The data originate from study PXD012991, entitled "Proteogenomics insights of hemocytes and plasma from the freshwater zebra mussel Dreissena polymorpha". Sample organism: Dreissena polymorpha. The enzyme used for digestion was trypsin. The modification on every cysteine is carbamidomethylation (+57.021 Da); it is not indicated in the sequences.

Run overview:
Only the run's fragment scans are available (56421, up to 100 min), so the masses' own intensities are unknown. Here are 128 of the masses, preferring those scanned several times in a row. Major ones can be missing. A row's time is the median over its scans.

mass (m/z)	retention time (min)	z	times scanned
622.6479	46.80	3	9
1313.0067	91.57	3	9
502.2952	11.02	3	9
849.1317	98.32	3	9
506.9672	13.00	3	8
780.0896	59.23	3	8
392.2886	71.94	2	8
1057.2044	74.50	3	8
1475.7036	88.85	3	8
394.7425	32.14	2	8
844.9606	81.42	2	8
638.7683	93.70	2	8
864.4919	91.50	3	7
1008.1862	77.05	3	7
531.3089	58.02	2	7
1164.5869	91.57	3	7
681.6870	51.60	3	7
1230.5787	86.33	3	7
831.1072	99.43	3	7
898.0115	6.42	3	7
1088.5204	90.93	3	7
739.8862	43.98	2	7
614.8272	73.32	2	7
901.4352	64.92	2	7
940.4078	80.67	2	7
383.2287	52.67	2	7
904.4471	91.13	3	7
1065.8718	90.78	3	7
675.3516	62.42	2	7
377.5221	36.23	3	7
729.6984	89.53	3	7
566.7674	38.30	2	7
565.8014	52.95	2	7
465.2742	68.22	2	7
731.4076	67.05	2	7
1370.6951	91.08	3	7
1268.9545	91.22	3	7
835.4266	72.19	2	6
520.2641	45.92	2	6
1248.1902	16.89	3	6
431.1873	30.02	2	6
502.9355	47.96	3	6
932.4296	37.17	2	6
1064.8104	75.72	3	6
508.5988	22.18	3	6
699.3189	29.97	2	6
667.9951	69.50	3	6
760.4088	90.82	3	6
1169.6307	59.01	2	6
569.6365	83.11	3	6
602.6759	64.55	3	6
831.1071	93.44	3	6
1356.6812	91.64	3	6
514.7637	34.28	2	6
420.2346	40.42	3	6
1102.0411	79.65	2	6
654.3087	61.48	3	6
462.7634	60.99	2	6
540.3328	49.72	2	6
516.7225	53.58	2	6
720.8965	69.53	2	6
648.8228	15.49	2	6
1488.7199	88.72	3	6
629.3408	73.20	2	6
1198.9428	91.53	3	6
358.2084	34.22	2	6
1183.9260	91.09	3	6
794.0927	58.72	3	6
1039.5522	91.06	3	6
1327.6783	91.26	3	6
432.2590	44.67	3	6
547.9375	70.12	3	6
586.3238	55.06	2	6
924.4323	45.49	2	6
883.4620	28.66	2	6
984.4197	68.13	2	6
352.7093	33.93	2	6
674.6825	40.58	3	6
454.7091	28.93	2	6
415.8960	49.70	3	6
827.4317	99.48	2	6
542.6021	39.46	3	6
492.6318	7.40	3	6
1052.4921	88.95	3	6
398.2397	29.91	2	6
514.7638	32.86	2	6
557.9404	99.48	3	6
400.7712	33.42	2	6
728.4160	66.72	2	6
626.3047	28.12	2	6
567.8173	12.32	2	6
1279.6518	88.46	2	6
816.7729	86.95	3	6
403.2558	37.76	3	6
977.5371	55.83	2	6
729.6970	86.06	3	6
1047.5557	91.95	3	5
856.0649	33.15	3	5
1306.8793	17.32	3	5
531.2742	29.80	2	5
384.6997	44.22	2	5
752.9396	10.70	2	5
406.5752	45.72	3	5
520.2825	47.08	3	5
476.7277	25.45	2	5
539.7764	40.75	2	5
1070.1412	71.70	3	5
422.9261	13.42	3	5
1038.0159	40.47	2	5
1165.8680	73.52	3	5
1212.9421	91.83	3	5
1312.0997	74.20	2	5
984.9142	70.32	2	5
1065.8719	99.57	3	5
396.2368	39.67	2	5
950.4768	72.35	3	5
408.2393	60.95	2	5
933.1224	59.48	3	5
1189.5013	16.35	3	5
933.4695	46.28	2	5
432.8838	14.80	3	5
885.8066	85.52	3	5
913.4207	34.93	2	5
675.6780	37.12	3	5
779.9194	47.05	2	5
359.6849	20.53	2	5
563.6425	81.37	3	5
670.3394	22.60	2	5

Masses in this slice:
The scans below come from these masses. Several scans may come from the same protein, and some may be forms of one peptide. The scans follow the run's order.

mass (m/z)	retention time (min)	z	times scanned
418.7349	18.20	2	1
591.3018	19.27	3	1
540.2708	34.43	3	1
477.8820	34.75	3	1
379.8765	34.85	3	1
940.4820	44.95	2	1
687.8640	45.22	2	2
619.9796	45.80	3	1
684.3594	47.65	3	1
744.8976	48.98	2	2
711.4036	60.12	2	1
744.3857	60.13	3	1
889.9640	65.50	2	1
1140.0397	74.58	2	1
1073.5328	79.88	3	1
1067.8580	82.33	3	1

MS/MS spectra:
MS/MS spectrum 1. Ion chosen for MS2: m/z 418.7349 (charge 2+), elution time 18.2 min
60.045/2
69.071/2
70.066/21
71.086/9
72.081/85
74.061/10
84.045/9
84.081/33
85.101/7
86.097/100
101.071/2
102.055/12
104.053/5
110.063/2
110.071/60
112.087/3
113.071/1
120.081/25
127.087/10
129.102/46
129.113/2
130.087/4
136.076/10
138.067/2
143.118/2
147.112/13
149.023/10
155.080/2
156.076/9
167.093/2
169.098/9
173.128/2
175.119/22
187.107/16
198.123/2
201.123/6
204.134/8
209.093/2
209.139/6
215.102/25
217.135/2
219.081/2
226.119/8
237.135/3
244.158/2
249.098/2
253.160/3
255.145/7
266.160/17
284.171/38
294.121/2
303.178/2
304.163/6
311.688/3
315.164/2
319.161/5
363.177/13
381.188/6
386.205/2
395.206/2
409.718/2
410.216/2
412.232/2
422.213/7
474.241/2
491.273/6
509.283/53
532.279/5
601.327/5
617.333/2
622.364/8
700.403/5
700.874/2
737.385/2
Fragment matches:
- 147.112: y1 +K
- 284.171: y2 +H
- 412.232: y3 +Q
- 509.283: y4 +P
- 255.145: y4 2+
- 622.364: y5 +I
- 311.688: y5 2+
- 737.385: y6 +D
- 215.102: b2 +VD
- 129.102: y1-H2O
- 130.087: y1-NH3
- 266.160: y2-H2O
- 395.206: y3-NH3
- 491.273: y4-H2O
- 303.178: y5-NH3 2+
- 187.107: a2
- 410.216: precursor-NH3 2+
- 198.123: PQ-CO internal
- 226.119: PQ internal
- 363.177: PQH internal
- 70.066: immonium P
- 72.081: immonium V
- 84.045: immonium Q-NH3
- 84.081: immonium K-NH3
- 86.097: immonium L/I
- 101.071: immonium Q
- 110.071: immonium H
Potential peptides: {"VDIPQHK": 0.99}

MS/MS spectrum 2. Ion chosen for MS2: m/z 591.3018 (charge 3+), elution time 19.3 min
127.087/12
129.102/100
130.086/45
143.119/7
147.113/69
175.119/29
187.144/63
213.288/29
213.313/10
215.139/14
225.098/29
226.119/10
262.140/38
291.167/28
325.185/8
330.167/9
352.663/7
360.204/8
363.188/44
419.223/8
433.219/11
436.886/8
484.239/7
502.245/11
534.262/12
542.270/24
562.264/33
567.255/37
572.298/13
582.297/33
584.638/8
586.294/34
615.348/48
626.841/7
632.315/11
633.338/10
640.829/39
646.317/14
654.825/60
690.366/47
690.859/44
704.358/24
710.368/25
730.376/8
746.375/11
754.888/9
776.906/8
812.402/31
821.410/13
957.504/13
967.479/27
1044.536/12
Fragment matches:
- 147.113: y1 +K
- 262.140: y2 +D
- 363.188: y3 +T
- 433.219: b3 +RFE
- 562.264: b4 +E
- 330.167: b5 2+ +P
- 502.245: b8 2+ +STR
- 586.294: b10 2+ +PA
- 654.825: b11 2+ +H
- 704.358: b12 2+ +V
- 754.888: b13 2+ +T
- 812.402: b14 2+ +D
- 129.102: y1-H2O
- 130.086: y1-NH3
- 582.297: y5-NH3
- 542.270: b9-NH3 2+
- 646.317: b11-NH3 2+
- 746.375: b13-NH3 2+
- 584.638: precursor-H2O 3+
Potential peptides: {"RFEEPSTRPAHVTDK at M+2": 0.99}

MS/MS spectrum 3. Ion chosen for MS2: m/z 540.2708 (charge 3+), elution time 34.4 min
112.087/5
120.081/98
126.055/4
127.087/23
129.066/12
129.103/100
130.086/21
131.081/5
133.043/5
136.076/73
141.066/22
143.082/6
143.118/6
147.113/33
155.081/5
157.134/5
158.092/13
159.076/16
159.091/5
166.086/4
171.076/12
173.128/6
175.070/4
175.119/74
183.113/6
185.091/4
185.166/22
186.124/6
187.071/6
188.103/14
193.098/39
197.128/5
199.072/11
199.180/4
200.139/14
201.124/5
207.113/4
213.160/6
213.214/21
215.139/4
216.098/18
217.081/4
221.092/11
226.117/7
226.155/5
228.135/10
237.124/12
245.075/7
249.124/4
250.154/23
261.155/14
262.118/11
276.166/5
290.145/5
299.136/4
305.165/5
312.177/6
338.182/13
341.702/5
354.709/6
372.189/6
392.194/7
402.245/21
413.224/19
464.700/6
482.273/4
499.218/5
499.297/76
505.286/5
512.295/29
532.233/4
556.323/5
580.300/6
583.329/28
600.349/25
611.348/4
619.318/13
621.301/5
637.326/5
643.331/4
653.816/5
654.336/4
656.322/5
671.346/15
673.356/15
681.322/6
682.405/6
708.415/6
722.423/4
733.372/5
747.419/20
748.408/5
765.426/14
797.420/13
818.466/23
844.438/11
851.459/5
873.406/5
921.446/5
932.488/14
Fragment matches:
- 175.119: y1 +R
- 276.166: y2 +T
- 413.224: y3 +H
- 207.113: y3 2+
- 512.295: y4 +V
- 583.329: y5 +A
- 682.405: y6 +V
- 341.702: y6 2+
- 797.420: y7 +D
- 643.331: y11 2+
- 187.071: b2 +AD
- 158.092: y1-NH3
- 873.406: b8-CH4SO
- 159.076: a2
- 338.182: VHT internal
- 112.087: immonium R-NH3
- 120.081: immonium F
Potential peptides: {"ADFNVM(ox)KDVAVHTR": 0.99}

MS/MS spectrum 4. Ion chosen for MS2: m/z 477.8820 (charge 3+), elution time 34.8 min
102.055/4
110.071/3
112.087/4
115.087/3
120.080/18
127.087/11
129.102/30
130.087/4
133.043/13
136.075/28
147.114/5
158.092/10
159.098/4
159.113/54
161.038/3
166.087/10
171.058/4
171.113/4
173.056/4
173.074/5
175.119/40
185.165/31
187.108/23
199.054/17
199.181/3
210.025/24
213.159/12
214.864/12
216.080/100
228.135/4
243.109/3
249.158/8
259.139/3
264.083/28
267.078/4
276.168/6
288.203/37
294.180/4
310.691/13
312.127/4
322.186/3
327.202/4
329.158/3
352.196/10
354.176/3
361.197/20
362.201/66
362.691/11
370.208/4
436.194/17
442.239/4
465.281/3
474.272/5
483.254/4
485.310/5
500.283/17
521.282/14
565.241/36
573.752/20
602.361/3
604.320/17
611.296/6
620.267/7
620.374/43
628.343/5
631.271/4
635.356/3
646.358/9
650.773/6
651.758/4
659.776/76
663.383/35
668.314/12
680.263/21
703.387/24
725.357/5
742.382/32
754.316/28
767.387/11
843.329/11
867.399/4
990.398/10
Fragment matches:
- 175.119: y1 +R
- 276.168: y2 +T
- 436.194: y3 +C
- 565.241: y4 +E
- 680.263: y5 +D
- 843.329: y6 +Y
- 990.398: y7 +F
- 573.752: y8 2+ +R
- 631.271: y9 2+ +D
- 659.776: y10 2+ +G
- 171.113: b2 +LG
- 442.239: b4 +DR
- 867.399: b7 +FYD
- 158.092: y1-NH3
- 259.139: y2-NH3
- 650.773: y10-H2O 2+
- 329.158: GDR internal
- 102.055: immonium E
- 112.087: immonium R-NH3
- 120.080: immonium F
- 133.043: immonium C(cam)
- 136.075: immonium Y
Potential peptides: {"LGDRFYDECTR": 0.99}
Looks chimeric with: VLNQPDLR, charge 2, m/z 477.77; its peaks: b2 213.159, y2 288.203, b3 327.202, y4 500.283, y5 628.343, y6 742.382

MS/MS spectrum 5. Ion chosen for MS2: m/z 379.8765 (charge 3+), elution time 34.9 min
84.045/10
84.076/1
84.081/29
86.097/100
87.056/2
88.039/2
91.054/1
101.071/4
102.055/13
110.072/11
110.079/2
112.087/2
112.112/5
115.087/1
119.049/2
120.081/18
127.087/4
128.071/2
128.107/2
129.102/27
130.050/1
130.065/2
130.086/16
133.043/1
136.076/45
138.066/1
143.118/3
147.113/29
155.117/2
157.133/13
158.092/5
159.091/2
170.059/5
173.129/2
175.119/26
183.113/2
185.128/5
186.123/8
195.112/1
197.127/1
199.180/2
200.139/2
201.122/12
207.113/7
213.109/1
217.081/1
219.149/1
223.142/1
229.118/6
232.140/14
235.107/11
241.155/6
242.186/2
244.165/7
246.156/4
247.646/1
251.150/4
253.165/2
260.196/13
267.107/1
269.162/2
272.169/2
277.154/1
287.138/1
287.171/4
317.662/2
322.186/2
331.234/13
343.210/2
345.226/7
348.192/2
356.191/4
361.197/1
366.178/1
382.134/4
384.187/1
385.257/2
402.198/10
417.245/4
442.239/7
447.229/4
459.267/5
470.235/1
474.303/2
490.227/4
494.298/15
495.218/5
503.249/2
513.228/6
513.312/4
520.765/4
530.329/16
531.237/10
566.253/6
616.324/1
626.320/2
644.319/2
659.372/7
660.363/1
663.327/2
Fragment matches:
- 147.113: y1 +K
- 260.196: y2 +I
- 402.198: b3 +EK(carb)T
- 616.324: b5 +LT
- 366.178: b6 2+ +D
- 129.102: y1-H2O
- 130.086: y1-NH3
- 242.186: y2-H2O
- 384.187: b3-H2O
- 102.055: a1
- 84.045: immonium E-H2O
- 84.081: immonium K-NH3
- 86.097: immonium L/I
- 88.039: immonium D
- 120.081: immonium F
Potential peptides: {"EK(carb)TLTDFIK": 0.45, "(carb)-EKTLTDFIK": 0.05}

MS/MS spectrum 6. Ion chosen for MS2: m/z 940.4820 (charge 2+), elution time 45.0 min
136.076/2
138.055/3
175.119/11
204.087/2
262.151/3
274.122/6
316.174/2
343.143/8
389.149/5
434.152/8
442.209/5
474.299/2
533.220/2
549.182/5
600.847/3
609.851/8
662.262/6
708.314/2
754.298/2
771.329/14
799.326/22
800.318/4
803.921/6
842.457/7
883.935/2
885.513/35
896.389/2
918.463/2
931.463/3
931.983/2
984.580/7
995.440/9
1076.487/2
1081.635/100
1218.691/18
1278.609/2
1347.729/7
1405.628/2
Fragment matches:
- 175.119: y1 +R
- 262.151: y2 +S
- 474.299: y4 +IV
- 885.513: y8
- 984.580: y9 +V
- 1081.635: y10 +P
- 1218.691: y11 +H
- 609.851: y11 2+
- 1347.729: y12 +E
- 803.921: y14 2+ +CV
- 883.935: y15 2+ +C
- 274.122: b2 +LC
- 434.152: b3 +C
- 533.220: b4 +V
- 662.262: b5 +E
- 799.326: b6 +H
- 995.440: b8 +PV
- 600.847: y11-H2O 2+
- 771.329: a6
- 931.463: precursor-H2O 2+
- 389.149: CVE internal
- 549.182: CCVE internal
Potential peptides: {"LCCVEHPVPSQVIVSR": 0.99}

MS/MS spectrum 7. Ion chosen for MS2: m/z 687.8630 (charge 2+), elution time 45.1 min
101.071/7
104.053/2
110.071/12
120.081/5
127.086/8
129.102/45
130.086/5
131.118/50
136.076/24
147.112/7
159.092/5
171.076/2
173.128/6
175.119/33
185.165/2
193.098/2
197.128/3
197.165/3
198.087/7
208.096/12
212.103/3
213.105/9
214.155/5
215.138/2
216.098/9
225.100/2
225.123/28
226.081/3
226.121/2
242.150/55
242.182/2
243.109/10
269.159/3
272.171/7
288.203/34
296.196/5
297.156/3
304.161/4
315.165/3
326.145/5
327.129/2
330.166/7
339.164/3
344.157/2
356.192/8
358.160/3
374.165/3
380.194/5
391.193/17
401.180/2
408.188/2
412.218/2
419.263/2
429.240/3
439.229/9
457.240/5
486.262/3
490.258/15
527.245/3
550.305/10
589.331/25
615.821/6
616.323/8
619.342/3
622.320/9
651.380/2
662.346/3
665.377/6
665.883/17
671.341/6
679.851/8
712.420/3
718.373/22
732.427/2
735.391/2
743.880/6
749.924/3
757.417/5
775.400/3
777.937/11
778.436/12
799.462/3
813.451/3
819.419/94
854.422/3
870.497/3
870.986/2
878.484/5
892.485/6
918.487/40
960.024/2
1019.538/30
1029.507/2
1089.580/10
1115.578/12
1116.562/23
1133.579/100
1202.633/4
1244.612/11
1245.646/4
Fragment matches:
- 175.119: y1 +R
- 304.161: y2 +E
- 391.193: y3 +S
- 490.258: y4 +V
- 589.331: y5 +V
- 718.373: y6 +E
- 819.419: y7 +T
- 918.487: y8 +V
- 1019.538: y9 +T
- 1133.579: y10 +N
- 242.150: b2 +LQ
- 356.192: b3 +N
- 457.240: b4 +T
- 374.165: y3-NH3
- 1115.578: y10-H2O
- 1116.562: y10-NH3
- 1244.612: y11-NH3
- 622.320: y11-H2O 2+
- 225.123: b2-NH3
- 339.164: b3-NH3
- 439.229: b4-H2O
- 214.155: a2
- 198.087: NT-H2O internal
- 216.098: NT internal
- 243.109: QN internal
- 297.156: NTV-H2O internal
- 315.165: NTV internal
- 326.145: QNT-H2O internal
- 330.166: VTE internal
- 344.157: QNT internal
- 101.071: immonium Q
Potential peptides: {"LQNTVTEVVSER": 0.99}

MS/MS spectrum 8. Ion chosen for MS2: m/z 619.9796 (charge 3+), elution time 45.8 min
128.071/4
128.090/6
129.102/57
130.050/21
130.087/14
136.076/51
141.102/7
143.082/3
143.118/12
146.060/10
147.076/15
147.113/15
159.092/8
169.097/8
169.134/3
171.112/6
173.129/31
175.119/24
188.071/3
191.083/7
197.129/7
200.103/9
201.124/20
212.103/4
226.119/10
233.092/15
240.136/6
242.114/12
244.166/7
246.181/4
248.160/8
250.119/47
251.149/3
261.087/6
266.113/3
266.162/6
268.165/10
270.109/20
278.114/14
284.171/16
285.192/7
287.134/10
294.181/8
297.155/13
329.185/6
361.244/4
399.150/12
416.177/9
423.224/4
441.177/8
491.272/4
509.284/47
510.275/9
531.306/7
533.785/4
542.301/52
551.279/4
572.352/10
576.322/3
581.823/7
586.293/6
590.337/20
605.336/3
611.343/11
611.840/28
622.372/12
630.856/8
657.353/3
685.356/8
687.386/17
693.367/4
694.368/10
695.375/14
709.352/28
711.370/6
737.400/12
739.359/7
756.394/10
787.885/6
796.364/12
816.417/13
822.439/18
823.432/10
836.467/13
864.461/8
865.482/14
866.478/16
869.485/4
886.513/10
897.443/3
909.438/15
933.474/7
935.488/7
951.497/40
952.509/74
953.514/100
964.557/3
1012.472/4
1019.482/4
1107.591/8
Fragment matches: none
Potential peptides: no peptide assigned

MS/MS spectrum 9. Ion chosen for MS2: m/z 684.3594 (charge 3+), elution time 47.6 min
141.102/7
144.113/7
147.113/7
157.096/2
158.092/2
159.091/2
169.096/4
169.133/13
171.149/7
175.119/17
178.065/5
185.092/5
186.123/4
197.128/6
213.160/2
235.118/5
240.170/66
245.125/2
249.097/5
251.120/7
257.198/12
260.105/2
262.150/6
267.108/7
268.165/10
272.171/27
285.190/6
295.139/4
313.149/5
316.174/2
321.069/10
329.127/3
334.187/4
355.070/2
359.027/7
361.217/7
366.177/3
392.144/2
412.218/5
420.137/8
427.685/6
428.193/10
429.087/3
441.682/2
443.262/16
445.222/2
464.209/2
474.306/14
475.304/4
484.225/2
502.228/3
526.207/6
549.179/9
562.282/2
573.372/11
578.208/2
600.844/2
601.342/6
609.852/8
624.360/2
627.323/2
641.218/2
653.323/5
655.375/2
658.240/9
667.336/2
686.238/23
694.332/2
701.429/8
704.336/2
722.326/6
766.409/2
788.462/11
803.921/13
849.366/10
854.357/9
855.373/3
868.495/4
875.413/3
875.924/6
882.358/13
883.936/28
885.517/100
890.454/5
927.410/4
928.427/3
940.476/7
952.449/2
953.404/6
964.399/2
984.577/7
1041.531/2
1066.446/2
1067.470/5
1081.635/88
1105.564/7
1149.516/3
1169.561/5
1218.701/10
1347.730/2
Against scan 6, this peptide measures about 171.11 Da heavier. Shared peaks include that scan's y8, y9, y10, y11, y11 2+, y12, y14 2+ and y15 2+. Moved by the same mass: that scan's b2 to 445.222 (b3 here).
Fragment matches:
- 175.119: y1 +R
- 262.150: y2 +S
- 361.217: y3 +V
- 474.306: y4 +I
- 573.372: y5 +V
- 701.429: y6 +Q
- 788.462: y7 +S
- 885.517: y8 +P
- 443.262: y8 2+
- 984.577: y9 +V
- 1081.635: y10 +P
- 1218.701: y11 +H
- 609.852: y11 2+
- 1347.730: y12 +E
- 803.921: y14 2+ +CV
- 883.936: y15 2+ +C
- 940.476: y16 2+ +L
- 627.323: y16 3+
- 285.190: b2 +K(carb)L
- 445.222: b3 +C
- 1067.470: b8
- 158.092: y1-NH3
- 245.125: y2-NH3
- 868.495: y8-NH3
- 600.844: y11-H2O 2+
- 601.342: y11-NH3 2+
- 875.413: y15-NH3 2+
- 268.165: b2-NH3
- 428.193: b3-NH3
- 953.404: b7-NH3
- 1149.516: b9-NH3
- 144.113: a1
- 257.198: a2
- 157.096: PS-CO internal
- 169.133: PV-CO internal
- 185.092: PS internal
- 197.128: PV internal
- 213.160: VI internal
- 235.118: HP internal
- 249.097: EH-H2O internal
- 260.105: CV internal
- 267.108: EH internal
- 295.139: PSQ-H2O internal
- 313.149: PSQ internal
- 321.069: CC internal
- 334.187: HPV internal
- 366.177: VEH internal
- 412.218: VPSQ internal
- 420.137: CCV internal
- 526.207: CVEH internal
- 549.179: CCVE internal
Potential peptides: {"K(carb)LCCVEHPVPSQVIVSR": 0.85}

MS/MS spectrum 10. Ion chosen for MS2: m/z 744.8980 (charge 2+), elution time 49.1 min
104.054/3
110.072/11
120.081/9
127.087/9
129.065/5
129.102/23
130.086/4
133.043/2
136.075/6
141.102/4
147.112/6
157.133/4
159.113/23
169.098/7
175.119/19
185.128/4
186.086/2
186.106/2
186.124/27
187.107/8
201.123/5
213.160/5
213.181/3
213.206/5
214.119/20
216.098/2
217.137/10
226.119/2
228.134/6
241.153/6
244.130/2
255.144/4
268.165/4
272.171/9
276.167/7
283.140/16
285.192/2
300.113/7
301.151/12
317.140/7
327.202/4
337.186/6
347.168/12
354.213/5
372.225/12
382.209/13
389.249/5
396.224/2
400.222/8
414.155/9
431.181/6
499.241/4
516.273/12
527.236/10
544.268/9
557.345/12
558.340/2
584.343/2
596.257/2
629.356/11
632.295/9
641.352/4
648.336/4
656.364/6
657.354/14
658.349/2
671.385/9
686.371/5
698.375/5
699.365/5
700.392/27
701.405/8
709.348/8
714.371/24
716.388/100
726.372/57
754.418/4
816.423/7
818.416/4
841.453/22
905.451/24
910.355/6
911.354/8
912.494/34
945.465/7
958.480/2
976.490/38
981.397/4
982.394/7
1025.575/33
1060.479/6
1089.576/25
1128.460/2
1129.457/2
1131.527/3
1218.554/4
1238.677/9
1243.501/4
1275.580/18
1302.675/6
Fragment matches:
- 175.119: y1 +R
- 276.167: y2 +T
- 389.249: y3 +L
- 557.345: y5 +PA
- 905.451: y8 +SM(ox)N
- 976.490: y9 +A
- 1089.576: y10 +I
- 1302.675: y13 +GGV
- 187.107: b2 +SV
- 244.130: b3 +G
- 301.151: b4 +G
- 400.222: b5 +V
- 584.343: b7 +IA
- 818.416: b9 +SM(ox)
- 372.225: y3-NH3
- 754.418: y7-CH4SO
- 841.453: y8-CH4SO
- 912.494: y9-CH4SO
- 958.480: y9-H2O
- 1025.575: y10-CH4SO
- 169.098: b2-H2O
- 226.119: b3-H2O
- 283.140: b4-H2O
- 382.209: b5-H2O
- 159.113: a2
- 214.119: VGG internal
- 327.202: GGVI internal
- 396.224: NPAL internal
- 104.054: immonium M
Potential peptides: {"SVGGVIASM(ox)NPALTR": 0.99}

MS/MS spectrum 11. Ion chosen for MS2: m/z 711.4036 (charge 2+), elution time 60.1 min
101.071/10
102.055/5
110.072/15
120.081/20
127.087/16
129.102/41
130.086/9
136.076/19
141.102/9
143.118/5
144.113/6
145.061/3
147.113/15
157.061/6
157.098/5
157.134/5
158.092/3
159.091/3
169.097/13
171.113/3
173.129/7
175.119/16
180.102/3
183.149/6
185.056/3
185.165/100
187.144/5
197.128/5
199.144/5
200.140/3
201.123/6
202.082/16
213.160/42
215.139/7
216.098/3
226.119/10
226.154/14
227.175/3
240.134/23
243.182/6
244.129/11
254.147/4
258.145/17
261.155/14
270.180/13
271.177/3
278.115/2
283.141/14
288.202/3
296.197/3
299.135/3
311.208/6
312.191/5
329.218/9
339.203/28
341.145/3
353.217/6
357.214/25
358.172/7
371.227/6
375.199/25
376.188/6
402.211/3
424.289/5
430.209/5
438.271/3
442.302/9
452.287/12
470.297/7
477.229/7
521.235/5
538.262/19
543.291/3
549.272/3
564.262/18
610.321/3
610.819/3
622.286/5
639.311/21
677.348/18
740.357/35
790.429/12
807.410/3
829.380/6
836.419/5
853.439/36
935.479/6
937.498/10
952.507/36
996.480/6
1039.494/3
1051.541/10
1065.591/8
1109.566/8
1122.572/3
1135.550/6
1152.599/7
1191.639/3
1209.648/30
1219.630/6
Fragment matches:
- 147.113: y1 +K
- 261.155: y2 +N
- 375.199: y3 +N
- 538.262: y4 +Y
- 639.311: y5 +T
- 740.357: y6 +T
- 853.439: y7 +L
- 952.507: y8 +V
- 1065.591: y9 +I
- 1209.648: y11 +GS
- 213.160: b2 +LV
- 270.180: b3 +G
- 357.214: b4 +S
- 470.297: b5 +I
- 129.102: y1-H2O
- 130.086: y1-NH3
- 244.129: y2-NH3
- 358.172: y3-NH3
- 521.235: y4-NH3
- 622.286: y5-NH3
- 836.419: y7-NH3
- 935.479: y8-NH3
- 1191.639: y11-H2O
- 339.203: b4-H2O
- 452.287: b5-H2O
- 185.165: a2
- 329.218: a4
- 442.302: a5
- 145.061: GS internal
- 157.098: VG internal
- 173.129: SI-CO internal
- 187.144: LT-CO internal
- 197.128: LT-H2O internal
- 201.123: SI internal
- 215.139: LT internal
- 240.134: GSI-H2O internal
- 258.145: GSI internal
- 278.115: YN internal
- 136.076: immonium Y
Potential peptides: {"LVGSIVLTTYNNK": 0.99}

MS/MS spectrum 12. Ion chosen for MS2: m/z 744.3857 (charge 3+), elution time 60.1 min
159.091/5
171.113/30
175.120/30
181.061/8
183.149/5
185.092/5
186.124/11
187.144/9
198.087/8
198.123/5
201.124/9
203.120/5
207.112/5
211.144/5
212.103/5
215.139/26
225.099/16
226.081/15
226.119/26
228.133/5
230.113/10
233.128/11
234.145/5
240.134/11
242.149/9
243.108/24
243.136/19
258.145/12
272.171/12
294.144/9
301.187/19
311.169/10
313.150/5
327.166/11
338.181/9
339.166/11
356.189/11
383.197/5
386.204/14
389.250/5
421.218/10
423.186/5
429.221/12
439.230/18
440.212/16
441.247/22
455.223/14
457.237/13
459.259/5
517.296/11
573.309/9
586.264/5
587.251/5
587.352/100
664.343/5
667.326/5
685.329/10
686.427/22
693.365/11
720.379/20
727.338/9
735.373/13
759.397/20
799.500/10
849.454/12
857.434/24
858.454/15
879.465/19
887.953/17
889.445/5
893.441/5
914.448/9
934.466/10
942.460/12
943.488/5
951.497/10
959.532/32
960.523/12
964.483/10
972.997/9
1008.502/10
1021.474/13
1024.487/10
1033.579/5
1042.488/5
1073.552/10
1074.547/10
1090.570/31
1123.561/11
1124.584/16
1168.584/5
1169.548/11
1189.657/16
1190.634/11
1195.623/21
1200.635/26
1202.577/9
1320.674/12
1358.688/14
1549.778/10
Fragment matches:
- 389.250: y3 +NKK
- 587.352: y5 +PT
- 686.427: y6 +V
- 799.500: y7 +I
- 959.532: y8 +C
- 1090.570: y9 +M
- 1189.657: y10 +V
- 1320.674: y11 +M
- 1549.778: y13 +TQ
- 887.953: y15 2+ +PQ
- 243.108: b2 +QN
- 356.189: b3 +L
- 457.237: b4 +T
- 1042.488: b9
- 1073.552: y9-NH3
- 225.099: b2-H2O
- 226.081: b2-NH3
- 338.181: b3-H2O
- 339.166: b3-NH3
- 439.230: b4-H2O
- 440.212: b4-NH3
- 664.343: b6-H2O
- 893.441: b8-H2O
- 1024.487: b9-H2O
- 1123.561: b10-H2O
- 313.150: PTN internal
- 327.166: TPQ internal
- 441.247: PTNK internal
- 455.223: PQTQ internal
- 586.264: PQTQM internal
- 685.329: PQTQMV internal
- 1074.547: y9-NH3 iso1
Potential peptides: {"QNLTPQTQMVMCIVPTNKK": 0.99}

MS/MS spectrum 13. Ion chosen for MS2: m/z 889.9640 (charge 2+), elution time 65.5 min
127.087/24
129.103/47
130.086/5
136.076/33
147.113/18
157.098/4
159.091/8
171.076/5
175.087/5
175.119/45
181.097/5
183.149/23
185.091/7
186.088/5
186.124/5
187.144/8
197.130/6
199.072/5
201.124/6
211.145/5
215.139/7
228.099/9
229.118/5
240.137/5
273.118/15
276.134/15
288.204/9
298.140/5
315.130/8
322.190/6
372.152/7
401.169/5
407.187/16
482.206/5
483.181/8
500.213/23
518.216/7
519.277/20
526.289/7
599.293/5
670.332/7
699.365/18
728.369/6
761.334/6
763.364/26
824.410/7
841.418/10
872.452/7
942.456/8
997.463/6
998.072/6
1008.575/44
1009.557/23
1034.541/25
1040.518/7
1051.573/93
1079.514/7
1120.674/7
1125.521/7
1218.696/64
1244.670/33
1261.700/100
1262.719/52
Fragment matches:
- 175.119: y1 +R
- 322.190: y2 +F
- 599.293: y4 +NY
- 670.332: y5 +A
- 841.418: y6 +K(carb)
- 1051.573: y8 +PL
- 526.289: y8 2+
- 1261.700: y10 +PI
- 518.216: b6
- 728.369: b8 +PI
- 824.410: y6-NH3
- 1034.541: y8-NH3
- 1244.670: y10-NH3
- 228.099: b3-H2O
- 315.130: b4-H2O
- 372.152: b5-H2O
- 500.213: b6-H2O
- 183.149: PI-CO internal
- 186.088: GQ internal
- 211.145: PI internal
- 273.118: SGQ internal
- 136.076: immonium Y
Potential peptides: {"SGTSGQPIPLK(carb)ANYFR": 0.40}

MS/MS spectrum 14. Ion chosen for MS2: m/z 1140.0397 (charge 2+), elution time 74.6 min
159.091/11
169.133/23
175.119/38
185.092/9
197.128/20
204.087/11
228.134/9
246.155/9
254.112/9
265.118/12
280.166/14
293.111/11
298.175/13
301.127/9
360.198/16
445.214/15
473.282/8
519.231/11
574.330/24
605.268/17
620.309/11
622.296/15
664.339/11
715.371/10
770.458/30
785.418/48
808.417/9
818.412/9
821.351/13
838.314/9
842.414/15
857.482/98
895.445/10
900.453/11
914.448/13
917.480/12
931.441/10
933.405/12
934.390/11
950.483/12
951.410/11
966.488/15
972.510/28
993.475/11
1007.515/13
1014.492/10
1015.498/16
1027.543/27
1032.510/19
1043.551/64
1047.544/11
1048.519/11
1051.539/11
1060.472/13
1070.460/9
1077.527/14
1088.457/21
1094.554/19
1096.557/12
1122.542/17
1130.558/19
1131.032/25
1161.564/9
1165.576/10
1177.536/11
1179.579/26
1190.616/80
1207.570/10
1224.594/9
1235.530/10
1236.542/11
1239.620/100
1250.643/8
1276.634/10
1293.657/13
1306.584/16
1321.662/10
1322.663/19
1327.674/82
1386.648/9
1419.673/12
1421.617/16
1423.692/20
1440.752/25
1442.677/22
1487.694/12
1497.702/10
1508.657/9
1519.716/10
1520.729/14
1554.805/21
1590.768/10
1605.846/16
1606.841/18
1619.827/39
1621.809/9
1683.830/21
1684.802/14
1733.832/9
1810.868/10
Fragment matches:
- 175.119: y1 +R
- 246.155: y2 +A
- 360.198: y3 +N
- 473.282: y4 +I
- 574.330: y5 +T
- 770.458: y7 +PV
- 857.482: y8 +S
- 972.510: y9 +D
- 1043.551: y10 +A
- 1190.616: y11 +F
- 1327.674: y12 +H
- 664.339: y12 2+
- 1440.752: y13 +L
- 1554.805: y14 +N
- 993.475: y18 2+
- 293.111: b2 +EY
- 838.314: b7
- 951.410: b8 +L
- 1088.457: b9 +H
- 1235.530: b10 +F
- 1306.584: b11 +A
- 1421.617: b12 +D
- 933.405: b8-H2O
- 934.390: b8-NH3
- 1070.460: b9-H2O
- 265.118: a2
- 1060.472: a9
- 1131.032: precursor-NH3 2+
- 280.166: PVT-H2O internal
- 298.175: PVT internal
- 301.127: GGW internal
- 159.091: immonium W
- 1236.542: b10 iso1
Potential peptides: {"EYMGGWNLHFADSPVTINAR at M+1": 0.99}

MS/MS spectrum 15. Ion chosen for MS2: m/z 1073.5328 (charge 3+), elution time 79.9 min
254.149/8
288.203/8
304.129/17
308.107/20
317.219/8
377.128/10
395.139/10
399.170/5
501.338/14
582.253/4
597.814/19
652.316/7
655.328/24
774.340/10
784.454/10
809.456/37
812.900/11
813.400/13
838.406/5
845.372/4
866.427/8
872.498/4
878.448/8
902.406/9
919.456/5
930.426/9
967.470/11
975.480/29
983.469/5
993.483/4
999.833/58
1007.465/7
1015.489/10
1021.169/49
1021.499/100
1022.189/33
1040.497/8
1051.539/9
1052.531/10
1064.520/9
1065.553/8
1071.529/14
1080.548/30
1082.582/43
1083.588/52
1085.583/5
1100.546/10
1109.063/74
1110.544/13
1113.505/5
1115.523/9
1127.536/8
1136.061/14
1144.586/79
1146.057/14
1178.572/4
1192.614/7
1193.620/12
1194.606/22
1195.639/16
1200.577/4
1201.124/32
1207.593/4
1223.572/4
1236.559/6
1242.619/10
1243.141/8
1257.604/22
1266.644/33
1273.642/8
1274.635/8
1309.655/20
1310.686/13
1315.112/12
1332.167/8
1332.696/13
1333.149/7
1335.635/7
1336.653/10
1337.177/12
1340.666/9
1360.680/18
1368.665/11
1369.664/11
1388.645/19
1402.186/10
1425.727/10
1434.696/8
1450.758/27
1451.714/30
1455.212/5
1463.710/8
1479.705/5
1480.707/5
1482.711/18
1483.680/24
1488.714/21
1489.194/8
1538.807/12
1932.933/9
Fragment matches:
- 288.203: y2 +IR
- 809.456: y7
- 1194.606: y10 +RND
- 597.814: y10 2+
- 1309.655: y11 +D
- 655.328: y11 2+
- 812.900: y14 2+ +LSD
- 975.480: y17 2+ +PVE
- 1080.548: y19 2+ +PI
- 1109.063: y20 2+ +G
- 1144.586: y21 2+ +A
- 1201.124: y22 2+ +I
- 1266.644: y23 2+ +M
- 1332.167: y24 2+ +M
- 1360.680: y25 2+ +G
- 1482.711: y27 2+ +PM(ox)
- 1021.169: y28 3+ +P
- 254.149: b3 +VGP
- 930.426: b9
- 1021.499: y9-NH3
- 1932.933: y17-NH3
- 1071.529: y19-H2O 2+
- 1100.546: y20-NH3 2+
- 1136.061: y21-NH3 2+
- 1192.614: y22-NH3 2+
- 866.427: b9-CH4SO
- 399.170: GPPM(ox) internal
- 813.400: y14 2+ iso1
Potential peptides: {"VGPPM(ox)GMMIAGPIPVELSDDRNDSYLSAIR at M+1": 0.80, "VGPPMGM(ox)MIAGPIPVELSDDRNDSYLSAIR at M+1": 0.05}

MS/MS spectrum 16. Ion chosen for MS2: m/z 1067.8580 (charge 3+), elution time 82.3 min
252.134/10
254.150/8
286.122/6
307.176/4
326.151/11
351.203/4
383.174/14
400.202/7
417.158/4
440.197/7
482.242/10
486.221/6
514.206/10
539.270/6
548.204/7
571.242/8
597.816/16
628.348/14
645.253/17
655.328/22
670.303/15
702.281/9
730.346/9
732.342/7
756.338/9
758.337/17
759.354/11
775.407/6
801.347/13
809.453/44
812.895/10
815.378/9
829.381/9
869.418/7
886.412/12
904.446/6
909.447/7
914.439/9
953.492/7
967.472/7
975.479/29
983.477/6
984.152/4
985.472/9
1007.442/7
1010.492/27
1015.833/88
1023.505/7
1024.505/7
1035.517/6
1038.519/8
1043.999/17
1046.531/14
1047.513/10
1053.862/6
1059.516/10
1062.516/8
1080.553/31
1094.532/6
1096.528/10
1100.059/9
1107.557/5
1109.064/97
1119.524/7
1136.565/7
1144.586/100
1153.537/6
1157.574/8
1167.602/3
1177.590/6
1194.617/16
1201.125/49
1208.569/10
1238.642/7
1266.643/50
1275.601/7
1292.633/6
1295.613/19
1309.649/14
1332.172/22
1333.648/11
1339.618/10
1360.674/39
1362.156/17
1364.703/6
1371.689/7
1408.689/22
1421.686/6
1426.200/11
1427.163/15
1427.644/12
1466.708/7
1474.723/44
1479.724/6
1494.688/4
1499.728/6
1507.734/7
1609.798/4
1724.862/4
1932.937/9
Fragment matches:
- 809.453: y7
- 1038.519: y9 +ND
- 1194.617: y10 +R
- 597.816: y10 2+
- 1309.649: y11 +D
- 655.328: y11 2+
- 812.895: y14 2+ +LSD
- 975.479: y17 2+ +PVE
- 1080.553: y19 2+ +PI
- 1109.064: y20 2+ +G
- 1144.586: y21 2+ +A
- 1201.125: y22 2+ +I
- 1266.643: y23 2+ +M
- 1332.172: y24 2+ +M
- 1360.674: y25 2+ +G
- 1426.200: y26 2+ +M
- 1474.723: y27 2+ +P
- 983.477: y27 3+
- 1015.833: y28 3+ +P
- 254.150: b3 +VGP
- 351.203: b4 +P
- 482.242: b5 +M
- 539.270: b6 +G
- 670.303: b7 +M
- 801.347: b8 +M
- 914.439: b9 +I
- 985.472: b10 +A
- 1177.590: y10-NH3
- 1292.633: y11-NH3
- 1494.688: y13-NH3
- 1932.937: y17-NH3
- 1023.505: y18-NH3 2+
- 1100.059: y20-H2O 2+
- 252.134: GPP internal
- 286.122: PMG internal
- 326.151: PPM internal
- 383.174: GPPM internal
- 548.204: PMGMM internal
- 645.253: PPMGMM internal
Potential peptides: {"VGPPMGMMIAGPIPVELSDDRNDSYLSAIR": 0.90}

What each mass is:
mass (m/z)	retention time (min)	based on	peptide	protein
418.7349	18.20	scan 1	VDIPQHK	Piwi (A0A9D4J1P3)
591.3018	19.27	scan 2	RFEEPSTRPAHVTDK at M+2	Piwi (A0A9D4J1P3)
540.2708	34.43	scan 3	ADFNVM(ox)KDVAVHTR	Piwi (A0A9D4J1P3)
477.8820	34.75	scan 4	LGDRFYDECTR	Piwi (A0A9D4J1P3)
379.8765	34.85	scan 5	EK(carb)TLTDFIK (only a guess)	Piwi (A0A9D4J1P3), if the peptide is right
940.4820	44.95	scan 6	LCCVEHPVPSQVIVSR	Piwi (A0A9D4J1P3)
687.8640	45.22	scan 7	LQNTVTEVVSER	Piwi (A0A9D4J1P3)
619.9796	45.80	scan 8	no label	-
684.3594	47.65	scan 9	K(carb)LCCVEHPVPSQVIVSR	Piwi (A0A9D4J1P3)
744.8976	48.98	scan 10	SVGGVIASM(ox)NPALTR	Piwi (A0A9D4J1P3)
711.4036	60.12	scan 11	LVGSIVLTTYNNK	Piwi (A0A9D4J1P3)
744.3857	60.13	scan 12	QNLTPQTQMVMCIVPTNKK	Piwi (A0A9D4J1P3)
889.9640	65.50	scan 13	SGTSGQPIPLK(carb)ANYFR (only a guess)	Piwi (A0A9D4J1P3), if the peptide is right
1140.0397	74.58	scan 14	EYMGGWNLHFADSPVTINAR at M+1	Piwi (A0A9D4J1P3)
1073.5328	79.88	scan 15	VGPPM(ox)GMMIAGPIPVELSDDRNDSYLSAIR at M+1 (site uncertain)	Piwi (A0A9D4J1P3)
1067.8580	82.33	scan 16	VGPPMGMMIAGPIPVELSDDRNDSYLSAIR	Piwi (A0A9D4J1P3)

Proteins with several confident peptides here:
- Scans 1, 2, 3, 4, 6, 7, 9, 10, 11, 12, 14, 15 and 16: 12 peptides of Piwi (DPMN_150059, A0A9D4J1P3). These scans cover residues 157-171, 241-252, 307-313, 358-368, 370-382, 464-477, 502-521, 584-632, 640-656 and 710-724 of its 929 residues. Scans 5 and 13 may belong here too.